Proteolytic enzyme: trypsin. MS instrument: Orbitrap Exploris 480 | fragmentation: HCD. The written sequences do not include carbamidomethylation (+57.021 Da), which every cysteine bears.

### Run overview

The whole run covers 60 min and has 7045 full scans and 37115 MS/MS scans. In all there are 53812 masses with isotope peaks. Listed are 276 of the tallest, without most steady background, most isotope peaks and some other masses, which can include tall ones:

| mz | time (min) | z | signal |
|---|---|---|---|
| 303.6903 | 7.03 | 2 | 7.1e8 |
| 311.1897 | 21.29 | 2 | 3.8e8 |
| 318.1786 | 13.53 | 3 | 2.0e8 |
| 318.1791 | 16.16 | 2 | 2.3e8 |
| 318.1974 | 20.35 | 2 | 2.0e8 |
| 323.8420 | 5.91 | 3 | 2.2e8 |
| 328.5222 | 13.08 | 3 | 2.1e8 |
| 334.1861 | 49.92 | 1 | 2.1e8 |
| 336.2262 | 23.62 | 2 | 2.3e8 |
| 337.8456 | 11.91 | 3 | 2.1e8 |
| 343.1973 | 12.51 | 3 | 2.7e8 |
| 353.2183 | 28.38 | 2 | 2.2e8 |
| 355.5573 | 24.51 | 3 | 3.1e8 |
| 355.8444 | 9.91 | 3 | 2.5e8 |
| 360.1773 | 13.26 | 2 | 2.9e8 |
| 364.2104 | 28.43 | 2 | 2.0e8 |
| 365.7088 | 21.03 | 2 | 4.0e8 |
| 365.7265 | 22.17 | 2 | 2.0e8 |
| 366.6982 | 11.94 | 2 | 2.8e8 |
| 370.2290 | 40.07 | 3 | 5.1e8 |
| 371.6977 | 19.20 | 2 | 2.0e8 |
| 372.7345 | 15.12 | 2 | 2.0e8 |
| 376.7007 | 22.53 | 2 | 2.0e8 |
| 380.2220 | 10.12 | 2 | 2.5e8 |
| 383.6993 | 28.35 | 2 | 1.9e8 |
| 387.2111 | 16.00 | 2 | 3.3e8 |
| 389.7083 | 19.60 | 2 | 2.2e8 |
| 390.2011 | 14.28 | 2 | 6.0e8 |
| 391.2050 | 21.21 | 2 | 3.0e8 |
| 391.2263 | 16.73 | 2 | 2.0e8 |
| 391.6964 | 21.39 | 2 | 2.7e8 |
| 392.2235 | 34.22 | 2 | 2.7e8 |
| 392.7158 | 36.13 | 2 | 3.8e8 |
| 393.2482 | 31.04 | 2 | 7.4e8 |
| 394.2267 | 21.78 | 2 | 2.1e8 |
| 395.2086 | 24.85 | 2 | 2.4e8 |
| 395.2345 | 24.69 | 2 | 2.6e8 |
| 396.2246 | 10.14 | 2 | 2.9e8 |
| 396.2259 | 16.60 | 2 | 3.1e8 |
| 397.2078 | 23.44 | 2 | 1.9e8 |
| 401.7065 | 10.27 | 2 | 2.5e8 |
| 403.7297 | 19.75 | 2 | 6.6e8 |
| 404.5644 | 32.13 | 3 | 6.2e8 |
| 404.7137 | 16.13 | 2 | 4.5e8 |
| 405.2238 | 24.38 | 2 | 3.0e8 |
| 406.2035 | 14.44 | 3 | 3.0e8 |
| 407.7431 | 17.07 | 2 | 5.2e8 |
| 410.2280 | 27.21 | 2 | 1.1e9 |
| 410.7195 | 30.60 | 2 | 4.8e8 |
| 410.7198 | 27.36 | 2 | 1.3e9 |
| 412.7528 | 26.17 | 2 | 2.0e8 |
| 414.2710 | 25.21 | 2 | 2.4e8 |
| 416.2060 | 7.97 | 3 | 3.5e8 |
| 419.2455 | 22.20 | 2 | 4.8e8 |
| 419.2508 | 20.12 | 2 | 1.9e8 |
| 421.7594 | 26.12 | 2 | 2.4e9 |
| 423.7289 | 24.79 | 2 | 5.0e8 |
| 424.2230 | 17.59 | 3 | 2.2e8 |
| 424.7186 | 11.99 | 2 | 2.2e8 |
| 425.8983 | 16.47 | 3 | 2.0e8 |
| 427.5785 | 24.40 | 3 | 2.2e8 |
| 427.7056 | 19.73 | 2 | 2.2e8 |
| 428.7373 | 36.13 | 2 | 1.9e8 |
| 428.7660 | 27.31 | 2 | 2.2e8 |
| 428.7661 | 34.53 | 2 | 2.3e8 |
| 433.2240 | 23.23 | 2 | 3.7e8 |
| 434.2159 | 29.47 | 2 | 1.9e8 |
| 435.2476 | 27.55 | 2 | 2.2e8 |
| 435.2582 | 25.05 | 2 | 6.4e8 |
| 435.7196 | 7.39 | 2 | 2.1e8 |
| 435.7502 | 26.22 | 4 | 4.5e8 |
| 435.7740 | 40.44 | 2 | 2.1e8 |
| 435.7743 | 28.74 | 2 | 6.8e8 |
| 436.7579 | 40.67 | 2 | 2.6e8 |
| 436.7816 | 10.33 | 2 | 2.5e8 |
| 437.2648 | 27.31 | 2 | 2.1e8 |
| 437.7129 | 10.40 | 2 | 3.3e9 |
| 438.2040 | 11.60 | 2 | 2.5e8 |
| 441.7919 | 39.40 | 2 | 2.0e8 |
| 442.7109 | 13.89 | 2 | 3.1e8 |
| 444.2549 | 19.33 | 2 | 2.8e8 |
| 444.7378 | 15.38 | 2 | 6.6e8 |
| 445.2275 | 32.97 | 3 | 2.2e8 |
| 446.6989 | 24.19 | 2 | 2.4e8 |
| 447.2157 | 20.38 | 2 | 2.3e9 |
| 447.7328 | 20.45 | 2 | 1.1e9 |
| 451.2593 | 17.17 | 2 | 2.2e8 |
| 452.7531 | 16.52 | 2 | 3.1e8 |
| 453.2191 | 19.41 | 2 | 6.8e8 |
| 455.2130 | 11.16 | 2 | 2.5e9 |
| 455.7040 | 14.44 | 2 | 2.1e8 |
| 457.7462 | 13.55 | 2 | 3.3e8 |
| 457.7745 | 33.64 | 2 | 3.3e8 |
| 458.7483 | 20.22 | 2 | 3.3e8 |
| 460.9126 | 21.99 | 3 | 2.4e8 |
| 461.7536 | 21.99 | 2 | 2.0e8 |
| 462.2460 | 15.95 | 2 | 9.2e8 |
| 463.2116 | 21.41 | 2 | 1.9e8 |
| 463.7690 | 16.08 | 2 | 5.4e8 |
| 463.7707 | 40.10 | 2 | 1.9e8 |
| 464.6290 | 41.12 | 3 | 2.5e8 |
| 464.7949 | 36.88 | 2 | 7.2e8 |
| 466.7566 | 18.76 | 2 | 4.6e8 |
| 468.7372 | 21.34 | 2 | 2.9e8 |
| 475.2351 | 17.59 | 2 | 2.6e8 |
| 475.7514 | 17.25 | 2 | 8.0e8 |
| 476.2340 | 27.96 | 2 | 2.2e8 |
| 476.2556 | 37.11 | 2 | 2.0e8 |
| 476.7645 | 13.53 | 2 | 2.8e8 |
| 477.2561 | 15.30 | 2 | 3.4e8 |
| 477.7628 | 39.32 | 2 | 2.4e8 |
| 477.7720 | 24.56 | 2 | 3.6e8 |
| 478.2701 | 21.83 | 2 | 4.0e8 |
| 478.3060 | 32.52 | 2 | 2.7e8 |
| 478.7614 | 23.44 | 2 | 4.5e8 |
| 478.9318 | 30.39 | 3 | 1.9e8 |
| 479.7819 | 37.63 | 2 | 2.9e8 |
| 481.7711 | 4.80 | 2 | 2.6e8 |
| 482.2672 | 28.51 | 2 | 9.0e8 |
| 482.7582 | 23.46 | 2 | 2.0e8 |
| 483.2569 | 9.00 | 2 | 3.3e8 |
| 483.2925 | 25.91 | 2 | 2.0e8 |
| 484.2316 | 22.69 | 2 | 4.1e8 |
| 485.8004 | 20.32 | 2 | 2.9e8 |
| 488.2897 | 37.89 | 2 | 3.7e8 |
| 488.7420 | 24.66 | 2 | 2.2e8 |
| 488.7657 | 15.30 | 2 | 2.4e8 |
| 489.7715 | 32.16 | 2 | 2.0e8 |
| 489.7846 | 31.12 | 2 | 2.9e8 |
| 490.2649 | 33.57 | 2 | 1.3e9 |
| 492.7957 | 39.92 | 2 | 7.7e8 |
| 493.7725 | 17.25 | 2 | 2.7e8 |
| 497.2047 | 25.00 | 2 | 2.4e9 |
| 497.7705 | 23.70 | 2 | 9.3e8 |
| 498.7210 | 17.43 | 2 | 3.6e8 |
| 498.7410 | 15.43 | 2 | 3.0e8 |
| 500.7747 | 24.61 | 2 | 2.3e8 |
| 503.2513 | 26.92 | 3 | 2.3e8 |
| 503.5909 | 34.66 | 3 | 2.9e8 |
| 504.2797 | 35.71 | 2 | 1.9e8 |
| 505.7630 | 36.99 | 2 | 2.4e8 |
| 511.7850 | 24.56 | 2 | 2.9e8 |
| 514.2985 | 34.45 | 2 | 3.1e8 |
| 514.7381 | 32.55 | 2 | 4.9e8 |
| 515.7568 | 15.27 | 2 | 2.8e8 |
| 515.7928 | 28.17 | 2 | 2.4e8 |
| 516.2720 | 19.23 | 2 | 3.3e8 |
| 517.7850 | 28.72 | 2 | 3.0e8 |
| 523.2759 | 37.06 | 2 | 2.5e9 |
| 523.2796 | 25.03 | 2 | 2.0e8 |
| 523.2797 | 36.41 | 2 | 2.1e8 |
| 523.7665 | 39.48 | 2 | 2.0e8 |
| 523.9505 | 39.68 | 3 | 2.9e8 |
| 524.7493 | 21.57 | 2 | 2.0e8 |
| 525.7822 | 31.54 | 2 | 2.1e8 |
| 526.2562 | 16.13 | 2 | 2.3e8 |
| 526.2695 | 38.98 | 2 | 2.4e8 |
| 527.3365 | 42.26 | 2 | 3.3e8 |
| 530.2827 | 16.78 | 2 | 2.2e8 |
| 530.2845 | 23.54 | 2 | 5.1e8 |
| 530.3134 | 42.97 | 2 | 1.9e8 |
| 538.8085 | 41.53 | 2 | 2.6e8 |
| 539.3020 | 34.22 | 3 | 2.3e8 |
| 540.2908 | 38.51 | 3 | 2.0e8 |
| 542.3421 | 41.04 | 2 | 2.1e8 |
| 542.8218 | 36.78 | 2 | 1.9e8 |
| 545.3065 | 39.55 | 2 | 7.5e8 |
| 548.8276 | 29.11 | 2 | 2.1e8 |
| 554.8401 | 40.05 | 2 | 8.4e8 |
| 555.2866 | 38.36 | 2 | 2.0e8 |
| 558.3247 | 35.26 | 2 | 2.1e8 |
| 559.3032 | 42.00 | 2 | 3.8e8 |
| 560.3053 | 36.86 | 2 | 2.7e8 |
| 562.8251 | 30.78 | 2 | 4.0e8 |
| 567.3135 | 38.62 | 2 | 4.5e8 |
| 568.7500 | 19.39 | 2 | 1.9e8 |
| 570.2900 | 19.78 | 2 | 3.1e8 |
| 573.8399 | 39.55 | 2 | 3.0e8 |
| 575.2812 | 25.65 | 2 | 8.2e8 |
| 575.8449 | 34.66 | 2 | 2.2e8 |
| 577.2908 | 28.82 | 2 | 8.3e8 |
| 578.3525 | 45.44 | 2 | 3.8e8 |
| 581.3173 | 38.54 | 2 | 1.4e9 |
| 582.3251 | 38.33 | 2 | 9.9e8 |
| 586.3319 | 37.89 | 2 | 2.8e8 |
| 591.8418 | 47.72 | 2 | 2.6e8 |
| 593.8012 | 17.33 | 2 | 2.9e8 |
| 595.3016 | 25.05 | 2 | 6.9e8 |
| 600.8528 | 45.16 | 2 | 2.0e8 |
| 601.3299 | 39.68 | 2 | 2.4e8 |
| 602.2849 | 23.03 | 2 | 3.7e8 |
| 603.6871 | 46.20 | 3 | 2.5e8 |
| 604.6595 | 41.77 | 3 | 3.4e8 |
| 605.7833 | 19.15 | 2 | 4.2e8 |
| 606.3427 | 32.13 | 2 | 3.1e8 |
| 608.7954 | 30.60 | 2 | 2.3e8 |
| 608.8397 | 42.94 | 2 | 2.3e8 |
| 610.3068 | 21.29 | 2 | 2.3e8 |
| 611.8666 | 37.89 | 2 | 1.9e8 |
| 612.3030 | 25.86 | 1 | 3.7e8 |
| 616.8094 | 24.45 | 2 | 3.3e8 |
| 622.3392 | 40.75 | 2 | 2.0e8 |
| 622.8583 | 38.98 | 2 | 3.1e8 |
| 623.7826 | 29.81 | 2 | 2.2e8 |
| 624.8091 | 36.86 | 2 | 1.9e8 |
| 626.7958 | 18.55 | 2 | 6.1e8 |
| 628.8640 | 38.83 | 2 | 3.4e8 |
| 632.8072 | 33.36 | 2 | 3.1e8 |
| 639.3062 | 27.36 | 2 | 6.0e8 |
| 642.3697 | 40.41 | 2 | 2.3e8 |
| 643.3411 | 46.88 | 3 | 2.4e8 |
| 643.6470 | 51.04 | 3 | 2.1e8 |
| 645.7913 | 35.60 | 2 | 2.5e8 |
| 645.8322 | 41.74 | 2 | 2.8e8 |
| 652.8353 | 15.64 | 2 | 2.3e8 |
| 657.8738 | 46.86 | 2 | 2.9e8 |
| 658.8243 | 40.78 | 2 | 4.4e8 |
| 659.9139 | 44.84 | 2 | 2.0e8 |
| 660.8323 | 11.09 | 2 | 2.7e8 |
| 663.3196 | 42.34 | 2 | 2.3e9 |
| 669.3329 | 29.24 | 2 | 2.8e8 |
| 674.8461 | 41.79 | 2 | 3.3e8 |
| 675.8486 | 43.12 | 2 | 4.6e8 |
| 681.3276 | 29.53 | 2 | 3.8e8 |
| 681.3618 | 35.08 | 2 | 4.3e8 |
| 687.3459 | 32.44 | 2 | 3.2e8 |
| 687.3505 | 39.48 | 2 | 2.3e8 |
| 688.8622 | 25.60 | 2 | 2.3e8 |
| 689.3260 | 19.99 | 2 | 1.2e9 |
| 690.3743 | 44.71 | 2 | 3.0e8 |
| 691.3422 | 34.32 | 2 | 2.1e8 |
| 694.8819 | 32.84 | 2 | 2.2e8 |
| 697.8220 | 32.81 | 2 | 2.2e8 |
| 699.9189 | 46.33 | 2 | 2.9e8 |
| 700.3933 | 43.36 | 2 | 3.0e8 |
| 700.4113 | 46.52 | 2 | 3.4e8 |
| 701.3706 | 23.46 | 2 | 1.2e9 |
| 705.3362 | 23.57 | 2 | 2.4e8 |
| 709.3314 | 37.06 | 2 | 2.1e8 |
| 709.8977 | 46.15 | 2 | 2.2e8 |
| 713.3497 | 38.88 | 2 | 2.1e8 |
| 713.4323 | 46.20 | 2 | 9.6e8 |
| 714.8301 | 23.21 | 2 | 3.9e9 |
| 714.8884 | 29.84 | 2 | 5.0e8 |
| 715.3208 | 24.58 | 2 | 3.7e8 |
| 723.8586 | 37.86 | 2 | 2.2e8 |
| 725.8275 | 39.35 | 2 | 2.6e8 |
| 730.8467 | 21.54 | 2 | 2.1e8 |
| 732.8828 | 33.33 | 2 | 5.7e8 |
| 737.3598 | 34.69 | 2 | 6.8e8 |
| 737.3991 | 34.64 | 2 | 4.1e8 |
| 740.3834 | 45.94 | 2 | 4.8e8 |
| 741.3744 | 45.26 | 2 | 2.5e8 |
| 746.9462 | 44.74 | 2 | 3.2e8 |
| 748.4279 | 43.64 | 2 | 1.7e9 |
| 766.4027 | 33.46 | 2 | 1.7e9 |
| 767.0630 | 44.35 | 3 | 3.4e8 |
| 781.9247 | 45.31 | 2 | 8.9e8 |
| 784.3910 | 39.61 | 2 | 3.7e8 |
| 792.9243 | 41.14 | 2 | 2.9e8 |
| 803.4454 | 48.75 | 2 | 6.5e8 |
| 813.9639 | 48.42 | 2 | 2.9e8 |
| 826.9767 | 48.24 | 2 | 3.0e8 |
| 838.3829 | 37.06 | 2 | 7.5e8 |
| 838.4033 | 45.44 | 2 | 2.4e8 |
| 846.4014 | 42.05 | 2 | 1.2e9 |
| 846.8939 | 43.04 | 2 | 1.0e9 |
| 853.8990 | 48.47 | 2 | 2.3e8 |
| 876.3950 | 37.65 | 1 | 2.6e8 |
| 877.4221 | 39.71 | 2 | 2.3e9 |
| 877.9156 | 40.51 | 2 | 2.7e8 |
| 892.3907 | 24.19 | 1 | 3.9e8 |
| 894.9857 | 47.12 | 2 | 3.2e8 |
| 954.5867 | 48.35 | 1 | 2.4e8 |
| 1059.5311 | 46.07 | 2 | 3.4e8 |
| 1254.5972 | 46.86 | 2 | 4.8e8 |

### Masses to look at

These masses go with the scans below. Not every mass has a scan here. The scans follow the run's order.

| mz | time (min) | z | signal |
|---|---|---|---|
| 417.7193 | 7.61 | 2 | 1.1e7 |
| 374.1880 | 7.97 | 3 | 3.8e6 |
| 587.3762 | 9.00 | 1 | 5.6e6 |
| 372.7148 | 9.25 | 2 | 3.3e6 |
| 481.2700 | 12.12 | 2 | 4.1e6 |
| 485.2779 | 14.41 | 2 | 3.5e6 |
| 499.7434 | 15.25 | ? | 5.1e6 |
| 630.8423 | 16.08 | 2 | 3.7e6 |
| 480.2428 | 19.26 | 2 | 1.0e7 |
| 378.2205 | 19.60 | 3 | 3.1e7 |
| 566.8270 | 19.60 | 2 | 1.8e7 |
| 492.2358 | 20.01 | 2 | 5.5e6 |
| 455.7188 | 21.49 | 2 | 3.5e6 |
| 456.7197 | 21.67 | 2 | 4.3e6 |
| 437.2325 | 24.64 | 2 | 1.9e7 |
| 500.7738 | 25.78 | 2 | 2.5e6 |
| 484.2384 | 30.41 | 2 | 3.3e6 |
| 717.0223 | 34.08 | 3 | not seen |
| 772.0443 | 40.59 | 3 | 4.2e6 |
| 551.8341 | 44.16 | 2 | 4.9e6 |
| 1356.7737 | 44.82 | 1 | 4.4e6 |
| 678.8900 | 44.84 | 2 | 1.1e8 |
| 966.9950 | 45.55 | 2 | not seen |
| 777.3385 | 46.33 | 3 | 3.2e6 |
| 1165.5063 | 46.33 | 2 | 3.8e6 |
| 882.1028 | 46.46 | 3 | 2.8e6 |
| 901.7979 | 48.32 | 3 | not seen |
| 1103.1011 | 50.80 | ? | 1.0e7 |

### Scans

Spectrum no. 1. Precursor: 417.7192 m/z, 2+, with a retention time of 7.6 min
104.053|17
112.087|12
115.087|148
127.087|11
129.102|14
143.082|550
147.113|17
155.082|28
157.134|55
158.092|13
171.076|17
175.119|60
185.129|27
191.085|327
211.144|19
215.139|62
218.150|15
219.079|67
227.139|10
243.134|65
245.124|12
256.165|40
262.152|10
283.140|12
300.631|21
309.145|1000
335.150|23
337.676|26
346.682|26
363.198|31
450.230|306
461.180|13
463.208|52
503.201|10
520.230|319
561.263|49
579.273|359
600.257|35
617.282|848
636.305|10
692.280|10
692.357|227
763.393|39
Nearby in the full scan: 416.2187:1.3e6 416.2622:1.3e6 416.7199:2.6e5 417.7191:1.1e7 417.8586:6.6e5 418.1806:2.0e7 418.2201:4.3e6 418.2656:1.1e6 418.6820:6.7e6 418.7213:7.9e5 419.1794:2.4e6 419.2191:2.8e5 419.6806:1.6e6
Candidate peptides:
1. AALESTSR - almost certain, 99%
Interpreted peaks: 175.119 y1, 262.152 y2, 363.198 y3, 450.230 y4, 579.273 y5, 692.357 y6, 346.682 y6++, 763.393 y7, 143.082 b2, 256.165 b3, 158.092 y1-NH3, 245.124 y2-NH3, 561.263 y5-H2O, 337.676 y6-H2O++, 115.087 a2, 112.087 imm R-NH3

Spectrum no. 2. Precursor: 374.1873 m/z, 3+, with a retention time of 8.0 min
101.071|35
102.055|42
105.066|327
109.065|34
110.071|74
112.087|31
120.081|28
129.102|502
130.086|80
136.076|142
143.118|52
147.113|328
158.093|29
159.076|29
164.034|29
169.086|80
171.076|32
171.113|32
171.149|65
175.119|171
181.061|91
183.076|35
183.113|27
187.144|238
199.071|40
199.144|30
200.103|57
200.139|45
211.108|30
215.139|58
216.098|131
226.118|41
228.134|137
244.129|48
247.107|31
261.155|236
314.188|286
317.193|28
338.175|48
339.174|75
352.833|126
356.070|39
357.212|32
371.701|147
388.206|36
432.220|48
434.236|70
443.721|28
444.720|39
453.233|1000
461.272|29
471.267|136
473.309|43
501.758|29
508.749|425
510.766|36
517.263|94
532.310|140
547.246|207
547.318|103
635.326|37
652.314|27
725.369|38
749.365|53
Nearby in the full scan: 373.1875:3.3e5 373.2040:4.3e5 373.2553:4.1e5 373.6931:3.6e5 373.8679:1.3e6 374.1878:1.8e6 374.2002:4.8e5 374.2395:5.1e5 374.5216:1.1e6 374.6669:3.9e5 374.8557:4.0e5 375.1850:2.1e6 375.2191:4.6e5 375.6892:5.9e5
Candidate peptides: no reliable match

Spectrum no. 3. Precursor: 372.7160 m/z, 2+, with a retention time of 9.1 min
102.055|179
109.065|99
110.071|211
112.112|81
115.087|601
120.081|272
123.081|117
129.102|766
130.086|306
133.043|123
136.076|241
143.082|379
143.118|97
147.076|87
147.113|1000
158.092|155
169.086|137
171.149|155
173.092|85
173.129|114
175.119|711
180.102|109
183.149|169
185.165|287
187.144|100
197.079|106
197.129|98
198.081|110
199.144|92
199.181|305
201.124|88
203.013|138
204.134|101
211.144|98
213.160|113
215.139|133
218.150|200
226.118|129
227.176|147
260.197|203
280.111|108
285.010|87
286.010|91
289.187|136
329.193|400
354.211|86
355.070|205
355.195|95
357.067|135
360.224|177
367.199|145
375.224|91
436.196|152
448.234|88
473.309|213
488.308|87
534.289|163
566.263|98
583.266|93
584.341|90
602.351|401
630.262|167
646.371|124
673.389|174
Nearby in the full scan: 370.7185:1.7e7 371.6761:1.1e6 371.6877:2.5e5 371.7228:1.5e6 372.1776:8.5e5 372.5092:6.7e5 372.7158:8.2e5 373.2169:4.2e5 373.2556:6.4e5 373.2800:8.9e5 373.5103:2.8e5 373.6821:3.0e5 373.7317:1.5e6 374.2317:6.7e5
Candidate peptides:
1. AAELAAAK - almost certain, 99%
Interpreted peaks: 147.113 y1, 218.150 y2, 289.187 y3, 360.224 y4, 473.309 y5, 602.351 y6, 673.389 y7, 143.082 b2, 129.102 y1-H2O, 130.086 y1-NH3, 201.124 y2-NH3, 584.341 y6-H2O, 367.199 b4-H2O, 115.087 a2, 102.055 imm E

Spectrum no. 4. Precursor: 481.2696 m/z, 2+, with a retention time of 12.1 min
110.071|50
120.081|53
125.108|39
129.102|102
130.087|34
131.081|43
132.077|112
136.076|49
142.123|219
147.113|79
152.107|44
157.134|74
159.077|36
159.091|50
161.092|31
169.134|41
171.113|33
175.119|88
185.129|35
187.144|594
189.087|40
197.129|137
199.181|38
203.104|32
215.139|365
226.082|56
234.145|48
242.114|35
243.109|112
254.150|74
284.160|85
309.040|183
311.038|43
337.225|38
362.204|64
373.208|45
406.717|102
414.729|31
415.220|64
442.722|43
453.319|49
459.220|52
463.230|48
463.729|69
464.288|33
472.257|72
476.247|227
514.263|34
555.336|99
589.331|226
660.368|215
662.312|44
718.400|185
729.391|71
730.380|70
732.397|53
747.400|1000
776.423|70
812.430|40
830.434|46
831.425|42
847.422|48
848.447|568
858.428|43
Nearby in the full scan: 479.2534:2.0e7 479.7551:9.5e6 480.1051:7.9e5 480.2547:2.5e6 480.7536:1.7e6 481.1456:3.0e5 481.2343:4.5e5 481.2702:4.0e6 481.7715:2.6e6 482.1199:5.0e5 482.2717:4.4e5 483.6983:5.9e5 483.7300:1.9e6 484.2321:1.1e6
Candidate peptides:
1. ITSALNQSK - almost certain, 99%
Interpreted peaks: 147.113 y1, 234.145 y2, 362.204 y3, 476.247 y4, 589.331 y5, 660.368 y6, 747.400 y7, 848.447 y8, 215.139 b2, 373.208 b4, 129.102 y1-H2O, 130.087 y1-NH3, 459.220 y4-NH3, 729.391 y7-H2O, 730.380 y7-NH3, 830.434 y8-H2O, 831.425 y8-NH3, 197.129 b2-H2O, 284.160 b3-H2O, 187.144 a2, 131.081 internal SA-CO, 157.134 internal AL-CO, 159.077 internal SA, 161.092 internal TS-CO, 185.129 internal AL, 189.087 internal TS, 243.109 internal NQ

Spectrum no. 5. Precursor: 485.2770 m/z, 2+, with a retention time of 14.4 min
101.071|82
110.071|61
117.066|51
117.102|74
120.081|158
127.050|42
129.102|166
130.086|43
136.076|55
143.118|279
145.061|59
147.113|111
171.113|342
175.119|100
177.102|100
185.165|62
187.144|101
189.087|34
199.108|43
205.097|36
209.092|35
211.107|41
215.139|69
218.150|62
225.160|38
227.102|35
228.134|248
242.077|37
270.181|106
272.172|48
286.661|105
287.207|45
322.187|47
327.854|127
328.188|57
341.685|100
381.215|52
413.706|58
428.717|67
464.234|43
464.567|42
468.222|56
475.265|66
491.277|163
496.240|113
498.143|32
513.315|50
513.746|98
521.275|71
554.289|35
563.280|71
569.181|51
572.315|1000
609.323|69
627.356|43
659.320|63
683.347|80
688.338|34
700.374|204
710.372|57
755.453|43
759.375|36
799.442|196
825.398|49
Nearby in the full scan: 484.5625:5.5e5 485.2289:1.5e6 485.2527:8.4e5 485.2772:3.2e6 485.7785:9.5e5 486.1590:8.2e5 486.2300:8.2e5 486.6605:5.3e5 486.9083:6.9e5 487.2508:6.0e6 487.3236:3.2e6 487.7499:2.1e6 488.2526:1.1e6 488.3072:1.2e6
Candidate peptides:
1. AVVQPGGSVR - almost certain, 98%
Interpreted peaks: 175.119 y1, 475.265 y5, 572.315 y6, 286.661 y6++, 700.374 y7, 799.442 y8, 171.113 b2, 270.181 b3, 683.347 y7-NH3, 341.685 y7-H2O++, 381.215 b4-NH3, 143.118 a2, 117.066 internal GS-CO, 127.050 internal GS-H2O, 145.061 internal GS, 228.134 internal VQ, 101.071 imm Q

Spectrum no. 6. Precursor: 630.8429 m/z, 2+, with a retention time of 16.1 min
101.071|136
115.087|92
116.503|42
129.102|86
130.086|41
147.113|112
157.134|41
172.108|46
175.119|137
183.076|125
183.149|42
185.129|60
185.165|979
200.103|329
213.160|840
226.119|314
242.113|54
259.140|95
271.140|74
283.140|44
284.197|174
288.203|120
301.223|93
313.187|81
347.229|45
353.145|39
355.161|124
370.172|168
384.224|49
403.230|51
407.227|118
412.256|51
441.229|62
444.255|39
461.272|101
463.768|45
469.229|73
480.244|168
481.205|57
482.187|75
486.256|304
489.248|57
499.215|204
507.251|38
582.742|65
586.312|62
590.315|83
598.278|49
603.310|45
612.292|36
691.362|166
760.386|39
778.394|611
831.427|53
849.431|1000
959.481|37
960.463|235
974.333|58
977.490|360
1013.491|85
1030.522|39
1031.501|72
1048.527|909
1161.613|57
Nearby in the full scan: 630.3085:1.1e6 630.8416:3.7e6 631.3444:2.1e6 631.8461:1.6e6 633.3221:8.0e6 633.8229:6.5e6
Candidate peptides:
1. VLAQASTENTVK - almost certain, 99%
Interpreted peaks: 147.113 y1, 347.229 y3, 461.272 y4, 590.315 y5, 691.362 y6, 778.394 y7, 849.431 y8, 977.490 y9, 489.248 y9++, 1048.527 y10, 1161.613 y11, 213.160 b2, 284.197 b3, 412.256 b4, 129.102 y1-H2O, 130.086 y1-NH3, 760.386 y7-H2O, 831.427 y8-H2O, 959.481 y9-H2O, 960.463 y9-NH3, 480.244 y9-H2O++, 1030.522 y10-H2O, 1031.501 y10-NH3, 185.165 a2, 157.134 internal LA-CO, 172.108 internal AQ-CO, 185.129 internal LA, 200.103 internal AQ, 271.140 internal AQA, 313.187 internal LAQ, 384.224 internal LAQA, 101.071 imm Q

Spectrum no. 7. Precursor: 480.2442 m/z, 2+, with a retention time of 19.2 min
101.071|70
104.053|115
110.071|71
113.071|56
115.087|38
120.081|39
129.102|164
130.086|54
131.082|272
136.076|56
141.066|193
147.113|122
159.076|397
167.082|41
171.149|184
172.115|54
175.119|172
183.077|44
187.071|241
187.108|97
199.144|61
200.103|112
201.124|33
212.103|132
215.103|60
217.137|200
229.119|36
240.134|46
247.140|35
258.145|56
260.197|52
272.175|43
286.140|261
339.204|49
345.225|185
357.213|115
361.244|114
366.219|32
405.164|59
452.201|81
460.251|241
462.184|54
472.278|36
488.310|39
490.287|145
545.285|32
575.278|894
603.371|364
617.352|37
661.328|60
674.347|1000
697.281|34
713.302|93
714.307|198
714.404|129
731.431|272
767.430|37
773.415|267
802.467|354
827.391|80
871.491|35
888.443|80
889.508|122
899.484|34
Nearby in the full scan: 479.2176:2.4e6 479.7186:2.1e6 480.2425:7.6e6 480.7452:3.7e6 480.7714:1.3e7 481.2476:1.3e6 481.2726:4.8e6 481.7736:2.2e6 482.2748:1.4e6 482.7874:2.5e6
Candidate peptides:
1. ADVVN(+0.98)DAVR - almost certain, 99%
Interpreted peaks: 175.119 y1, 345.225 y3, 460.251 y4, 575.278 y5, 674.347 y6, 773.415 y7, 888.443 y8, 187.071 b2, 286.140 b3, 159.076 a2, 258.145 a3, 171.149 internal VV-CO, 187.108 internal DV-CO, 199.144 internal VV, 215.103 internal DV

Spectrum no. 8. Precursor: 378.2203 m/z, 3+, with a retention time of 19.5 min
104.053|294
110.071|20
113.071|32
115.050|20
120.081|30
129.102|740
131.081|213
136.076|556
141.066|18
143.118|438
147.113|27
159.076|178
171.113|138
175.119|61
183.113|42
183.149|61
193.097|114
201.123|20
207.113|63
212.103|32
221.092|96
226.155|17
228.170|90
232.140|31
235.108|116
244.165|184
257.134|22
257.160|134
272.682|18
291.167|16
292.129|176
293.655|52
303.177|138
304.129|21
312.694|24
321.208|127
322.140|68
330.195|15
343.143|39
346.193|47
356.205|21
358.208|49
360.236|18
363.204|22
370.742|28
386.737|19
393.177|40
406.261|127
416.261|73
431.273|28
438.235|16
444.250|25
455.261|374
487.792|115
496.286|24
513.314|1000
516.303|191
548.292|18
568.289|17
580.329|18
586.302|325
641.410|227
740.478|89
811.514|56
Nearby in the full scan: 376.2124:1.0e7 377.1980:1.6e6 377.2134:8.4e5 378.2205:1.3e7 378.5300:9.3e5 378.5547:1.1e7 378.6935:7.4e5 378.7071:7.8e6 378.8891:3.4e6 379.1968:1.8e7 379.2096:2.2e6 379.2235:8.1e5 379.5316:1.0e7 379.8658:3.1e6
Candidate peptides:
1. TGYAVKPIAGR - almost certain, 99%
Interpreted peaks: 175.119 y1, 232.140 y2, 303.177 y3, 416.261 y4, 513.314 y5, 257.160 y5++, 641.410 y6, 321.208 y6++, 740.478 y7, 370.742 y7++, 811.514 y8, 406.261 y8++, 487.792 y9++, 516.303 y10++, 159.076 b2, 322.140 b3, 393.177 b4, 496.286 y5-NH3, 312.694 y6-NH3++, 141.066 b2-H2O, 304.129 b3-H2O, 131.081 a2, 143.118 internal AV-CO, 171.113 internal AV, 193.097 internal GY-CO, 207.113 internal YA-CO, 221.092 internal GY, 226.155 internal KP, 228.170 internal VK, 235.108 internal YA, 292.129 internal GYA, 136.076 imm Y

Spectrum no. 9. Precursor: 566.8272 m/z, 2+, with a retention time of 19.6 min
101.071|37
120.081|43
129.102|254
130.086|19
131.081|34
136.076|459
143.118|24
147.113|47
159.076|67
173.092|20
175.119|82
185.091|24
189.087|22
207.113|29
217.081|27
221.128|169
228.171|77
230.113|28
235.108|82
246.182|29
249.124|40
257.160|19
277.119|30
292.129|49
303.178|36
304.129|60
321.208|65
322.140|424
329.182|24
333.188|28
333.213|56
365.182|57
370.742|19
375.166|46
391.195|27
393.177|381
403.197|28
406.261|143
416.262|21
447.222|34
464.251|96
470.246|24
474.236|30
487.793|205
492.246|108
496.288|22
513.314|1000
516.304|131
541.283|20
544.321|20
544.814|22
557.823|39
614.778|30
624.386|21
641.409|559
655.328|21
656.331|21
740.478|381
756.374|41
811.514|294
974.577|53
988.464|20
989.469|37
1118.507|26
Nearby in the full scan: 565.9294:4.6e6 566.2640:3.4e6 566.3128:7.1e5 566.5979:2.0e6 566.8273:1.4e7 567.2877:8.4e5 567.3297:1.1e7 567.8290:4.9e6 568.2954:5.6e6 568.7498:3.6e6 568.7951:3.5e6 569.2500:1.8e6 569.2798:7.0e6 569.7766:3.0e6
Same neutral mass as scan 8, at another charge and at about the same time. Shared peaks include that scan's y6, y6++, y7, y7++, y8, y8++, y9++ and y10++.
Candidate peptides:
1. TGYAVKPIAGR - almost certain, 99%
Interpreted peaks: 175.119 y1, 303.178 y3, 416.262 y4, 513.314 y5, 257.160 y5++, 641.409 y6, 321.208 y6++, 740.478 y7, 370.742 y7++, 811.514 y8, 406.261 y8++, 974.577 y9, 487.793 y9++, 516.304 y10++, 159.076 b2, 322.140 b3, 393.177 b4, 492.246 b5, 496.288 y5-NH3, 624.386 y6-NH3, 304.129 b3-H2O, 375.166 b4-H2O, 474.236 b5-H2O, 131.081 a2, 365.182 a4, 464.251 a5, 557.823 precursor-H2O++, 207.113 internal YA-CO, 228.171 internal VK, 235.108 internal YA, 292.129 internal GYA, 391.195 internal GYAV, 136.076 imm Y
Likely interfering peptide: TFTTQETMTNAHSAR (3+, m/z 565.93): 249.124 b2, 333.188 y3, 470.246 y4, 541.283 y5, 655.328 y6, 756.374 y7, 988.464 y9

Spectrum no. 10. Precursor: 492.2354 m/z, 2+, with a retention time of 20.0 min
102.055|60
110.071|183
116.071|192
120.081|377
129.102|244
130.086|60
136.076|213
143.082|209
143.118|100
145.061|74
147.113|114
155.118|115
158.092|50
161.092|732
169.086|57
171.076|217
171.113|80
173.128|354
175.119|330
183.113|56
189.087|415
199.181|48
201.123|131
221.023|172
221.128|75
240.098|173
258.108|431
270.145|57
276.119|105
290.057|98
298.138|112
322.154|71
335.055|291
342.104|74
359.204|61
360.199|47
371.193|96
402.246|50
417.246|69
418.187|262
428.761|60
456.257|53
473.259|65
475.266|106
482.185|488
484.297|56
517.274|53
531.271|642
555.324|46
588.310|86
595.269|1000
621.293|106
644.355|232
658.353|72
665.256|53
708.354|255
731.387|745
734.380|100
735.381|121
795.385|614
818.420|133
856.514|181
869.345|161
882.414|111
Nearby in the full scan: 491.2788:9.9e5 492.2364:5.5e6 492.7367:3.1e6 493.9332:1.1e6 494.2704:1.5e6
Candidate peptides:
1. TSSIICM(+15.99)R - almost certain, 99%
Interpreted peaks: 175.119 y1, 322.154 y2, 482.185 y3, 595.269 y4, 298.138 y4++, 708.354 y5, 795.385 y6, 882.414 y7, 189.087 b2, 276.119 b3, 158.092 y1-NH3, 418.187 y3-CH4SO, 531.271 y4-CH4SO, 644.355 y5-CH4SO, 731.387 y6-CH4SO, 818.420 y7-CH4SO, 171.076 b2-H2O, 258.108 b3-H2O, 371.193 b4-H2O, 161.092 a2, 173.128 internal SI-CO, 183.113 internal SI-H2O, 201.123 internal SI

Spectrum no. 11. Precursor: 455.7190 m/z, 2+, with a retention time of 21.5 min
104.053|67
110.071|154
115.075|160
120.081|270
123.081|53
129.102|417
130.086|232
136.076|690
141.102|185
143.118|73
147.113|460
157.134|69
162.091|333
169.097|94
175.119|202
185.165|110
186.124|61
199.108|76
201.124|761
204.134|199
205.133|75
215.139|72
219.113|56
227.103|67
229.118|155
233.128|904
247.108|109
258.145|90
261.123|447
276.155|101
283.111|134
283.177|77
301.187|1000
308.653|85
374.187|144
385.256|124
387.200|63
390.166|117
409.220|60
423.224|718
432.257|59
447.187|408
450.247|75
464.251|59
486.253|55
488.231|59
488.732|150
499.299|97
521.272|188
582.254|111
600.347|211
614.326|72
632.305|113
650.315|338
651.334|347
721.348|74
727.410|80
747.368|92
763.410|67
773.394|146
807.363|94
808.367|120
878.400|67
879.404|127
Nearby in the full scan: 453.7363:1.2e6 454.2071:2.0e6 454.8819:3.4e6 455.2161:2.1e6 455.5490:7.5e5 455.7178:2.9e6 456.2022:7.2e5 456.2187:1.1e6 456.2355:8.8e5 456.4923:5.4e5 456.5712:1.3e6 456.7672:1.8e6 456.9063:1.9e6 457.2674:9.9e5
Candidate peptides:
1. (+26.02)-YAEGYPGK - highly likely, 90%
Interpreted peaks: 147.113 y1, 204.134 y2, 301.187 y3, 464.251 y4, 521.272 y5, 650.315 y6, 721.348 y7, 261.123 b2, 390.166 b3, 447.187 b4, 129.102 y1-H2O, 130.086 y1-NH3, 186.124 y2-H2O, 283.177 y3-H2O, 632.305 y6-H2O, 162.091 a1, 233.128 a2, 136.076 imm Y

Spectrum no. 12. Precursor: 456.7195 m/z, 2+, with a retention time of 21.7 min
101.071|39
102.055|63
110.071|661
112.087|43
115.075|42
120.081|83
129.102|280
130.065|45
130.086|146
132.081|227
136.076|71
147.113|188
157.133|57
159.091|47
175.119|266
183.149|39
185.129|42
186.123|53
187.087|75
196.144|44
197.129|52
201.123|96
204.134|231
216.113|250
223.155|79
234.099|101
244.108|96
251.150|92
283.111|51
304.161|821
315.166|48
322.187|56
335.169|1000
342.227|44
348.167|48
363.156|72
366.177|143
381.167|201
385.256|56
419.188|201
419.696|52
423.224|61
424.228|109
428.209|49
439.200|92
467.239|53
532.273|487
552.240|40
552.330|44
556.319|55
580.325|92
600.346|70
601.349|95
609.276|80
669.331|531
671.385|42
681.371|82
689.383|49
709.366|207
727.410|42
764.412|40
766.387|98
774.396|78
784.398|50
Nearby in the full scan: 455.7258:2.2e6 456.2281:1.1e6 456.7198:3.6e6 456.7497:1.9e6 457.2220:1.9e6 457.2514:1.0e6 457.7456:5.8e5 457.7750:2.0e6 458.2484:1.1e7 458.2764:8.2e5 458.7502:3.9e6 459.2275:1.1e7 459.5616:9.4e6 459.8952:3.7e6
Candidate peptides:
1. GWHLDER - almost certain, 99%
Interpreted peaks: 175.119 y1, 304.161 y2, 419.188 y3, 532.273 y4, 669.331 y5, 335.169 y5++, 428.209 y6++, 244.108 b2, 381.167 b3, 609.276 b5, 419.696 y6-NH3++, 363.156 b3-H2O, 216.113 a2, 223.155 internal HL-CO, 251.150 internal HL, 366.177 internal HLD, 102.055 imm E, 110.071 imm H, 112.087 imm R-NH3, 159.091 imm W

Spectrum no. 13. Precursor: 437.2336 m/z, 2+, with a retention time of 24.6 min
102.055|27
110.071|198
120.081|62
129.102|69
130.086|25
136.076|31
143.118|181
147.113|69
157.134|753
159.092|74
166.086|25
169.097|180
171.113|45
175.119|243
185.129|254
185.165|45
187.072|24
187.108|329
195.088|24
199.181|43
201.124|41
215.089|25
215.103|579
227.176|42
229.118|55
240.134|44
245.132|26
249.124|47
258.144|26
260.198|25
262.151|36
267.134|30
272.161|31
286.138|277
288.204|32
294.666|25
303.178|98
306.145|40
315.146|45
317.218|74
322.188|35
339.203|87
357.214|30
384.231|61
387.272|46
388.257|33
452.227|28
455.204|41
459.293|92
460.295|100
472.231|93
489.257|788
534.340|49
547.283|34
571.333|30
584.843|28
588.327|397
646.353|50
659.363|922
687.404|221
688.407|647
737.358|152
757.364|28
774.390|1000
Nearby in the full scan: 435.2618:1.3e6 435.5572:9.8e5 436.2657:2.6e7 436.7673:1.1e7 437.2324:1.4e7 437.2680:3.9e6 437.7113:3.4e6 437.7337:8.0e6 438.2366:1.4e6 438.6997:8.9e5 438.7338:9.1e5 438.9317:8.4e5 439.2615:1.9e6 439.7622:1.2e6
Candidate peptides:
1. VDAVWQR - almost certain, 99%
Interpreted peaks: 175.119 y1, 303.178 y2, 489.257 y3, 588.327 y4, 294.666 y4++, 659.363 y5, 774.390 y6, 215.103 b2, 286.138 b3, 472.231 y3-NH3, 757.364 y6-NH3, 187.108 a2, 258.144 a3, 143.118 internal AV-CO, 171.113 internal AV, 187.072 internal DA, 315.146 internal WQ, 159.092 imm W
Likely interfering peptide: AIVEAAGLK (2+, m/z 436.27): 147.113 y1, 185.129 b2, 260.198 y2, 317.218 y3, 388.257 y4, 459.293 y5, 687.404 y7

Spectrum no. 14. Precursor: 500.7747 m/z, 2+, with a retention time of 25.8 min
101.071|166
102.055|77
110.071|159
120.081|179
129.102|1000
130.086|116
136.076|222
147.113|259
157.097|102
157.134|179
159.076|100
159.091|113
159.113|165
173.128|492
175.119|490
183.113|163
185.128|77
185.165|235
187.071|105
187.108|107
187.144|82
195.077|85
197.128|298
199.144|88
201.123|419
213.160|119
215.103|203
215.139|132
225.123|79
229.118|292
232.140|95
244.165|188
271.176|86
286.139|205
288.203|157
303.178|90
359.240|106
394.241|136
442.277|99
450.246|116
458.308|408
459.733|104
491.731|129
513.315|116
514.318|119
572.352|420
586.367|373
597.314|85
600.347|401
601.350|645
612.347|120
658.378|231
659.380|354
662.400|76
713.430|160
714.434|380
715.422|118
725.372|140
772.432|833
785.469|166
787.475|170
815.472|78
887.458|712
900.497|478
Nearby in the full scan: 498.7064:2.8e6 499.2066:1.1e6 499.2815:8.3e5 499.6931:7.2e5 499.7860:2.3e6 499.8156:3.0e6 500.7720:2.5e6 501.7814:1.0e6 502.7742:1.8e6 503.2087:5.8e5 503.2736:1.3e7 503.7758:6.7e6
Candidate peptides:
1. LDGEQGILR - almost certain, 99%
Interpreted peaks: 175.119 y1, 288.203 y2, 458.308 y4, 586.367 y5, 772.432 y7, 887.458 y8, 229.118 b2, 286.139 b3, 271.176 y2-NH3, 201.123 a2, 101.071 imm Q, 102.055 imm E

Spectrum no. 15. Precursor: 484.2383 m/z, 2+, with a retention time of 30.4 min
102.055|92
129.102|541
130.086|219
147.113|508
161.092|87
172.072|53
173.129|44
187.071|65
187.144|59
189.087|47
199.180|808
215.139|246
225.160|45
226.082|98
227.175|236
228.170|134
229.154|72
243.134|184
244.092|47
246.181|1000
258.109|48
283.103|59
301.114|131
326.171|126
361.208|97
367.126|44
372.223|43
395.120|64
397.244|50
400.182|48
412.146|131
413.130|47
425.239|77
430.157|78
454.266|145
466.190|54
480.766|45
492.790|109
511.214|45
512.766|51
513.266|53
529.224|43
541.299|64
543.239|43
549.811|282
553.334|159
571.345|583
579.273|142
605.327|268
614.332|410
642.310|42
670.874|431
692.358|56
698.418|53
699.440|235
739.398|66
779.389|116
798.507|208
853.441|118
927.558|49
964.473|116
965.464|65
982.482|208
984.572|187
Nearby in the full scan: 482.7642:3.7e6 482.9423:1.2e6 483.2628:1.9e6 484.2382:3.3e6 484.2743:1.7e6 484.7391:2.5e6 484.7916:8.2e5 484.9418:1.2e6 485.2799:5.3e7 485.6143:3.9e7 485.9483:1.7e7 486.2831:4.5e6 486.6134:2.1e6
Relative to scan 10, the neutral mass is about 15.99 Da lighter. The peaks in common include that scan's b2. Moved by the same mass: that scan's y3 to 466.190, y4 to 579.273, y5 to 692.358, y6 to 779.389.
Candidate peptides:
1. TSSIICMR - highly likely, 90%
Interpreted peaks: 466.190 y3, 579.273 y4, 692.358 y5, 779.389 y6, 189.087 b2, 258.109 b3-H2O, 161.092 a2

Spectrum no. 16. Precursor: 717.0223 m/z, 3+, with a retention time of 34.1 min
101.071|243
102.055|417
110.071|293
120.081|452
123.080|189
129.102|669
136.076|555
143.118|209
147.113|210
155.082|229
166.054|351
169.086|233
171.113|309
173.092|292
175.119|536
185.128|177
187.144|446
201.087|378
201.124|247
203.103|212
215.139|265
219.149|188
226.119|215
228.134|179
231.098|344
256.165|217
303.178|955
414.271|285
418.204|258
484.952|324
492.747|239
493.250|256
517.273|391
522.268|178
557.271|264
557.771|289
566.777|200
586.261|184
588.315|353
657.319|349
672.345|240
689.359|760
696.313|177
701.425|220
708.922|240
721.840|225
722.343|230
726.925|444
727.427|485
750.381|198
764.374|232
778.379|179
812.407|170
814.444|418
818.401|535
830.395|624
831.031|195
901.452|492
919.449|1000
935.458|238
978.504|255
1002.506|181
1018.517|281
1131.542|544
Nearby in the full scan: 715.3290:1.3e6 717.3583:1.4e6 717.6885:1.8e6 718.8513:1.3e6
Candidate peptides:
1. FRPVGDGTATEVTETAVDQR - almost certain, 99%
Interpreted peaks: 175.119 y1, 303.178 y2, 418.204 y3, 517.273 y4, 588.315 y5, 689.359 y6, 818.401 y7, 919.449 y8, 1018.517 y9, 672.345 b6, 901.452 b9, 1002.506 b10, 1131.542 b11, 812.407 b8-H2O, 492.747 b10-H2O++, 557.271 b11-H2O++, 722.343 b14-NH3++, 143.118 internal AV-CO, 155.082 internal TA-H2O, 171.113 internal AV, 173.092 internal TA, 201.124 internal VT, 203.103 internal TE-CO, 231.098 internal TE, 101.071 imm Q, 102.055 imm E, 120.081 imm F, 493.250 b10-H2O++ 13C, 557.771 b11-H2O++ 13C

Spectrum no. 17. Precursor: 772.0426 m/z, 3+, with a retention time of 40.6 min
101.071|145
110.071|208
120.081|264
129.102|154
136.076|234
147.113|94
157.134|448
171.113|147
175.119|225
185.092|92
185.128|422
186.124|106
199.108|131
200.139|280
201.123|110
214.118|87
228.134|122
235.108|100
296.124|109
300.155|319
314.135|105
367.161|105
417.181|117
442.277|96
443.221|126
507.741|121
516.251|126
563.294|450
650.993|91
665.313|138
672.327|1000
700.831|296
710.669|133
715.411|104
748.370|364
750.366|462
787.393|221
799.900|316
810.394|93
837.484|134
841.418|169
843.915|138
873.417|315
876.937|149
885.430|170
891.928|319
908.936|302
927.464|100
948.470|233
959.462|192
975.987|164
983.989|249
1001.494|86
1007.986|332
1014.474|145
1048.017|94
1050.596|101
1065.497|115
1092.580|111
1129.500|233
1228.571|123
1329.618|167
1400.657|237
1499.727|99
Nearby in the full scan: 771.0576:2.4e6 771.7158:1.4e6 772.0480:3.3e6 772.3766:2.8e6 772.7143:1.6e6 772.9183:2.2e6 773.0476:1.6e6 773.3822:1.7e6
Candidate peptides:
1. LADPTAM(+15.99)VVATVDEHGQPYQR - almost certain, 99%
Interpreted peaks: 175.119 y1, 563.294 y4, 748.370 y6, 885.430 y7, 443.221 y7++, 1014.474 y8, 507.741 y8++, 1129.500 y9, 1228.571 y10, 1329.618 y11, 665.313 y11++, 1400.657 y12, 700.831 y12++, 1499.727 y13, 750.366 y13++, 799.900 y14++, 873.417 y15++, 908.936 y16++, 959.462 y17++, 1007.986 y18++, 672.327 y18+++, 1065.497 y19++, 710.669 y19+++, 185.128 b2, 300.155 b3, 841.418 y15-CH4SO++, 876.937 y16-CH4SO++, 927.464 y17-CH4SO++, 975.987 y18-CH4SO++, 157.134 a2, 171.113 internal VA, 199.108 internal PT, 201.123 internal TV, 296.124 internal DPT-H2O, 314.135 internal DPT, 417.181 internal PTAM(+15.99), 516.251 internal PTAM(+15.99)V, 101.071 imm Q, 110.071 imm H, 136.076 imm Y

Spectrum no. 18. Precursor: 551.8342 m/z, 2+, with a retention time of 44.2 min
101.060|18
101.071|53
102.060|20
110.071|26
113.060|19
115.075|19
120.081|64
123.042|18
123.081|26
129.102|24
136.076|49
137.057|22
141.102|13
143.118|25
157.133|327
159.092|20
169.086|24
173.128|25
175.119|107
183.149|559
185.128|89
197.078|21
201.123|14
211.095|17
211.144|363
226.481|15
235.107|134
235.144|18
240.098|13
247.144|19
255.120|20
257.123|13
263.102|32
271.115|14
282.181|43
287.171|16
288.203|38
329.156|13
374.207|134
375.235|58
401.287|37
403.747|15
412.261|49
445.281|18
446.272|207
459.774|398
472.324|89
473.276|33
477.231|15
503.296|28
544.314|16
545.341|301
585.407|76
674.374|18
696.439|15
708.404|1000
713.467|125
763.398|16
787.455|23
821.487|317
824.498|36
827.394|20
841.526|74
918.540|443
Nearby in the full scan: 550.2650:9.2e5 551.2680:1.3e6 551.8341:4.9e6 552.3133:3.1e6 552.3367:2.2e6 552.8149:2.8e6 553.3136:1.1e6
Candidate peptides:
1. ALPLYVASLR - almost certain, 99%
Interpreted peaks: 175.119 y1, 288.203 y2, 375.235 y3, 446.272 y4, 545.341 y5, 708.404 y6, 821.487 y7, 918.540 y8, 459.774 y8++, 185.128 b2, 282.181 b3, 157.133 a2, 173.128 internal SL-CO, 183.149 internal LP-CO, 201.123 internal SL, 211.144 internal LP, 374.207 internal PLY, 473.276 internal PLYV, 544.314 internal PLYVA, 136.076 imm Y

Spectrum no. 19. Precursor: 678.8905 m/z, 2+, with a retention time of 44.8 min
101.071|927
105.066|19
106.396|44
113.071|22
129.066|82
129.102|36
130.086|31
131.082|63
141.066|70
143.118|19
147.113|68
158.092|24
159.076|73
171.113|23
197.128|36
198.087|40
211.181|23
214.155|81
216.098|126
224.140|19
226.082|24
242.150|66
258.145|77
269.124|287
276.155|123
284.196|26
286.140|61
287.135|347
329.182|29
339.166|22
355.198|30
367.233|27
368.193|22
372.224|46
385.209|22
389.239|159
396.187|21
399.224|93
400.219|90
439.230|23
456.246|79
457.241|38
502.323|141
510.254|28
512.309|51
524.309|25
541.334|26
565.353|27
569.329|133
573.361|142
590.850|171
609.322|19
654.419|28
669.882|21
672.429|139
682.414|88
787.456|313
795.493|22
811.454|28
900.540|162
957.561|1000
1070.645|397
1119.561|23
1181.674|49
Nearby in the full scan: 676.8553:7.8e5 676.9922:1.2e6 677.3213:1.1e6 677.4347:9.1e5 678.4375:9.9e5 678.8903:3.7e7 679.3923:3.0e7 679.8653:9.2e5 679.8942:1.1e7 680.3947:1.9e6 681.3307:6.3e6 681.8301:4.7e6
Candidate peptides:
1. ASQLGLDVALIEK - almost certain, 99%
Interpreted peaks: 147.113 y1, 276.155 y2, 389.239 y3, 502.323 y4, 573.361 y5, 672.429 y6, 787.456 y7, 900.540 y8, 957.561 y9, 1070.645 y10, 159.076 b2, 287.135 b3, 400.219 b4, 457.241 b5, 129.102 y1-H2O, 130.086 y1-NH3, 258.145 y2-H2O, 654.419 y6-H2O, 1181.674 y11-NH3, 590.850 y11-H2O++, 141.066 b2-H2O, 269.124 b3-H2O, 439.230 b5-H2O, 131.082 a2, 372.224 a4, 669.882 precursor-H2O++, 143.118 internal LG-CO, 171.113 internal LG, 198.087 internal SQ-H2O, 214.155 internal QL-CO, 216.098 internal SQ, 242.150 internal QL, 284.196 internal LGL, 286.140 internal GLD, 329.182 internal SQL, 385.209 internal GLDV, 399.224 internal LGLD, 101.071 imm Q

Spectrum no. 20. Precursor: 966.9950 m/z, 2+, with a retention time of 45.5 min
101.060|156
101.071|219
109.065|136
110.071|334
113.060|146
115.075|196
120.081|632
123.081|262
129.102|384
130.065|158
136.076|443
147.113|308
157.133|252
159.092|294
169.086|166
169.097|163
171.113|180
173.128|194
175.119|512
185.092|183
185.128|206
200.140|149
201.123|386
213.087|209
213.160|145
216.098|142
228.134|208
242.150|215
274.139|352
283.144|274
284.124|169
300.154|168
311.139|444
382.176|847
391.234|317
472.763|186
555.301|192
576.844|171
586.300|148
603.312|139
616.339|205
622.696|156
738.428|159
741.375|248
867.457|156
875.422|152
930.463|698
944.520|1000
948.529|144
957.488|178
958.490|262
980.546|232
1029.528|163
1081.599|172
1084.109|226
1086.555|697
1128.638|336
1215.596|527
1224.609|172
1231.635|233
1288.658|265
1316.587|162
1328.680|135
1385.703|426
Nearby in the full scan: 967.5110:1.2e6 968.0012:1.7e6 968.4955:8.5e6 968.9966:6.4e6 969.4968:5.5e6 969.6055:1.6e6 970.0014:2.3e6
Candidate peptides:
1. ALGTGFGLEGVGQEAGEALR isolated at M+1 - almost certain, 99%
Interpreted peaks: 175.119 y1, 616.339 y6, 930.463 y9, 1029.528 y10, 1086.555 y11, 1215.596 y12, 1328.680 y13, 1385.703 y14, 185.128 b2, 242.150 b3, 586.300 b7-H2O, 157.133 a2, 957.488 precursor-H2O++, 216.098 internal GTG, 300.154 internal GLE, 101.071 imm Q, 120.081 imm F

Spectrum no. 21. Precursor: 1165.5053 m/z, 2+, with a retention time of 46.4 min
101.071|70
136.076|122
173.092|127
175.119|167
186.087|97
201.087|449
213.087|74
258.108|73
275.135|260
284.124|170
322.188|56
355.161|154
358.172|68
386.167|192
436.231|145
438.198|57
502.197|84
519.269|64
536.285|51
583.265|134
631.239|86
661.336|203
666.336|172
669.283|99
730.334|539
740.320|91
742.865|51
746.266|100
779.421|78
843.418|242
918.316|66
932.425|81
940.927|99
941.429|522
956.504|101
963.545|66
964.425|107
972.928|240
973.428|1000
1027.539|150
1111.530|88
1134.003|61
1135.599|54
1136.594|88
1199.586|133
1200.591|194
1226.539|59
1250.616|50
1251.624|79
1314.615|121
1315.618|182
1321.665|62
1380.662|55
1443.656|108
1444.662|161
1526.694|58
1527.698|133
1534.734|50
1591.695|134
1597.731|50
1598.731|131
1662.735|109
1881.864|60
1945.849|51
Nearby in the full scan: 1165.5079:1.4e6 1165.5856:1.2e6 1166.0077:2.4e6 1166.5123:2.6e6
Candidate peptides:
1. AEGQPDAAM(+15.99)EDGDALIFM(+15.99)NFR - almost certain, 99%
Interpreted peaks: 175.119 y1, 322.188 y2, 436.231 y3, 583.265 y4, 730.334 y5, 843.418 y6, 956.504 y7, 1027.539 y8, 1199.586 y10, 1314.615 y11, 1443.656 y12, 972.928 y17++, 201.087 b2, 258.108 b3, 386.167 b4, 669.283 b7, 740.320 b8, 519.269 y4-CH4SO, 666.336 y5-CH4SO, 779.421 y6-CH4SO, 963.545 y8-CH4SO, 1250.616 y11-CH4SO, 1526.694 y13-CH4SO, 1597.731 y14-CH4SO, 940.927 y17-CH4SO++, 173.092 a2, 358.172 a4, 284.124 internal PDA, 355.161 internal PDAA, 502.197 internal PDAAM(+15.99), 631.239 internal PDAAM(+15.99)E, 101.071 imm Q, 1200.591 y10 13C, 1315.618 y11 13C, 1444.662 y12 13C

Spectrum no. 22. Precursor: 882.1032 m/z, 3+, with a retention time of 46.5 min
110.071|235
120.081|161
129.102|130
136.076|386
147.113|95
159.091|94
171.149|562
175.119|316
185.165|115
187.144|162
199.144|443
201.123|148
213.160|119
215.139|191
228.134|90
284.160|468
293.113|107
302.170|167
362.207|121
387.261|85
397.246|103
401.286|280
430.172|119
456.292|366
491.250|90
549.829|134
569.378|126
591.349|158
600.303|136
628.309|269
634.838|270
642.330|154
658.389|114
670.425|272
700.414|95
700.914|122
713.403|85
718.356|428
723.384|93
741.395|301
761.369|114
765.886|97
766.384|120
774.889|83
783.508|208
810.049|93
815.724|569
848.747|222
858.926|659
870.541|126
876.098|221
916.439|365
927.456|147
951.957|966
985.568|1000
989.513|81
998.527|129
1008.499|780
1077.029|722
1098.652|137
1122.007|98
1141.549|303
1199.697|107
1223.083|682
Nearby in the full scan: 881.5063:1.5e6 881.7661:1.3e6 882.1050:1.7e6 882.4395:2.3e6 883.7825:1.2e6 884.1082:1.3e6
Candidate peptides:
1. VVYEHLADWFDRNPNEAADIIR isolated at M+1 - almost certain, 99%
Interpreted peaks: 175.119 y1, 401.286 y3, 658.389 y6, 998.527 y9, 634.838 y11++, 765.886 y13++, 858.926 y14++, 916.439 y15++, 951.957 y16++, 1008.499 y17++, 1077.029 y18++, 1141.549 y19++, 761.369 y19+++, 1223.083 y20++, 815.724 y20+++, 848.747 y21+++, 199.144 b2, 362.207 b3, 491.250 b4, 628.309 b5, 741.395 b6, 927.456 b8, 1122.007 b19++, 723.384 b6-H2O, 171.149 a2, 713.403 a6, 876.098 precursor-NH3+++, 293.113 internal YE, 430.172 internal YEH, 110.071 imm H, 120.081 imm F, 136.076 imm Y, 159.091 imm W, 766.384 y13++ 13C

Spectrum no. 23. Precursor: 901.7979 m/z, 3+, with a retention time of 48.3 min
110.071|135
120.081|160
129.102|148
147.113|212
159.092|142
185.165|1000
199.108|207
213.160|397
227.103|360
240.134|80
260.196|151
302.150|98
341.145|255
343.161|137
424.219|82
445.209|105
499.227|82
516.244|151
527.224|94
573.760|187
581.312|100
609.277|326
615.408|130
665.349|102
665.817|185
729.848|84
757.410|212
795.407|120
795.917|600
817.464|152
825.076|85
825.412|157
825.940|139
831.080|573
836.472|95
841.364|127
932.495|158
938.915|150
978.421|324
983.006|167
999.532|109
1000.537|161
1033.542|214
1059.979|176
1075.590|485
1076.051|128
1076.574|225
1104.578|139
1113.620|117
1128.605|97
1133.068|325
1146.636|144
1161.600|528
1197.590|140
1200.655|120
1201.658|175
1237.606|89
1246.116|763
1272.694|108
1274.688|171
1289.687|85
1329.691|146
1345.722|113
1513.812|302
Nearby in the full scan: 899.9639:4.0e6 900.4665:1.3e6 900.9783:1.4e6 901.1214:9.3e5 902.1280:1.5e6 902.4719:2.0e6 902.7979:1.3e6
Candidate peptides:
1. VLPENWWQHPAALGATDSDIEIIK - almost certain, 99%
Interpreted peaks: 147.113 y1, 260.196 y2, 615.408 y5, 817.464 y7, 932.495 y8, 1033.542 y9, 1104.578 y10, 1161.600 y11, 1274.688 y12, 1345.722 y13, 1513.812 y15, 757.410 y15++, 825.940 y16++, 983.006 y18++, 1076.051 y19++, 1133.068 y20++, 1197.590 y21++, 1246.116 y22++, 831.080 y22+++, 213.160 b2, 129.102 y1-H2O, 1237.606 y22-NH3++, 185.165 a2, 199.108 internal PE-CO, 227.103 internal PE, 240.134 internal PAA, 341.145 internal PEN, 527.224 internal PENW, 841.364 internal PENWWQ, 110.071 imm H, 159.092 imm W

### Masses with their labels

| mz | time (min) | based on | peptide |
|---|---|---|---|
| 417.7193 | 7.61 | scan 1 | AALESTSR |
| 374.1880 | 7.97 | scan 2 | unknown |
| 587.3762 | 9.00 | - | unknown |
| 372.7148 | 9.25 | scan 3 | AAELAAAK |
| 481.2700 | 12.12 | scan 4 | ITSALNQSK |
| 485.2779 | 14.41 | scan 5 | AVVQPGGSVR |
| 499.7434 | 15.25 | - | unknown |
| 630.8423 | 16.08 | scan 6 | VLAQASTENTVK |
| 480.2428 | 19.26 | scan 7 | ADVVN(+0.98)DAVR |
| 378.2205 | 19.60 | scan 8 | TGYAVKPIAGR |
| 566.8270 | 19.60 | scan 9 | TGYAVKPIAGR |
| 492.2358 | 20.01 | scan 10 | TSSIICM(+15.99)R |
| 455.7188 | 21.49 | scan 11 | (+26.02)-YAEGYPGK |
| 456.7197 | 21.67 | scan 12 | GWHLDER |
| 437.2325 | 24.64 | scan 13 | VDAVWQR |
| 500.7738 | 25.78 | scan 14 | LDGEQGILR |
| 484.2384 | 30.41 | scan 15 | TSSIICMR |
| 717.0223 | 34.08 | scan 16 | FRPVGDGTATEVTETAVDQR |
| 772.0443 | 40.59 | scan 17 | LADPTAM(+15.99)VVATVDEHGQPYQR |
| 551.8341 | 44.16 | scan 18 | ALPLYVASLR |
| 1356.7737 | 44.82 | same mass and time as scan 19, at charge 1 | ASQLGLDVALIEK |
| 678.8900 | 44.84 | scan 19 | ASQLGLDVALIEK |
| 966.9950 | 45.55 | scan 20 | ALGTGFGLEGVGQEAGEALR isolated at M+1 |
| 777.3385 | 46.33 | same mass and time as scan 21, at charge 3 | AEGQPDAAM(+15.99)EDGDALIFM(+15.99)NFR |
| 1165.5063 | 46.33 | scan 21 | AEGQPDAAM(+15.99)EDGDALIFM(+15.99)NFR |
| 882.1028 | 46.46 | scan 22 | VVYEHLADWFDRNPNEAADIIR isolated at M+1 |
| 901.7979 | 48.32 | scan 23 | VLPENWWQHPAALGATDSDIEIIK |
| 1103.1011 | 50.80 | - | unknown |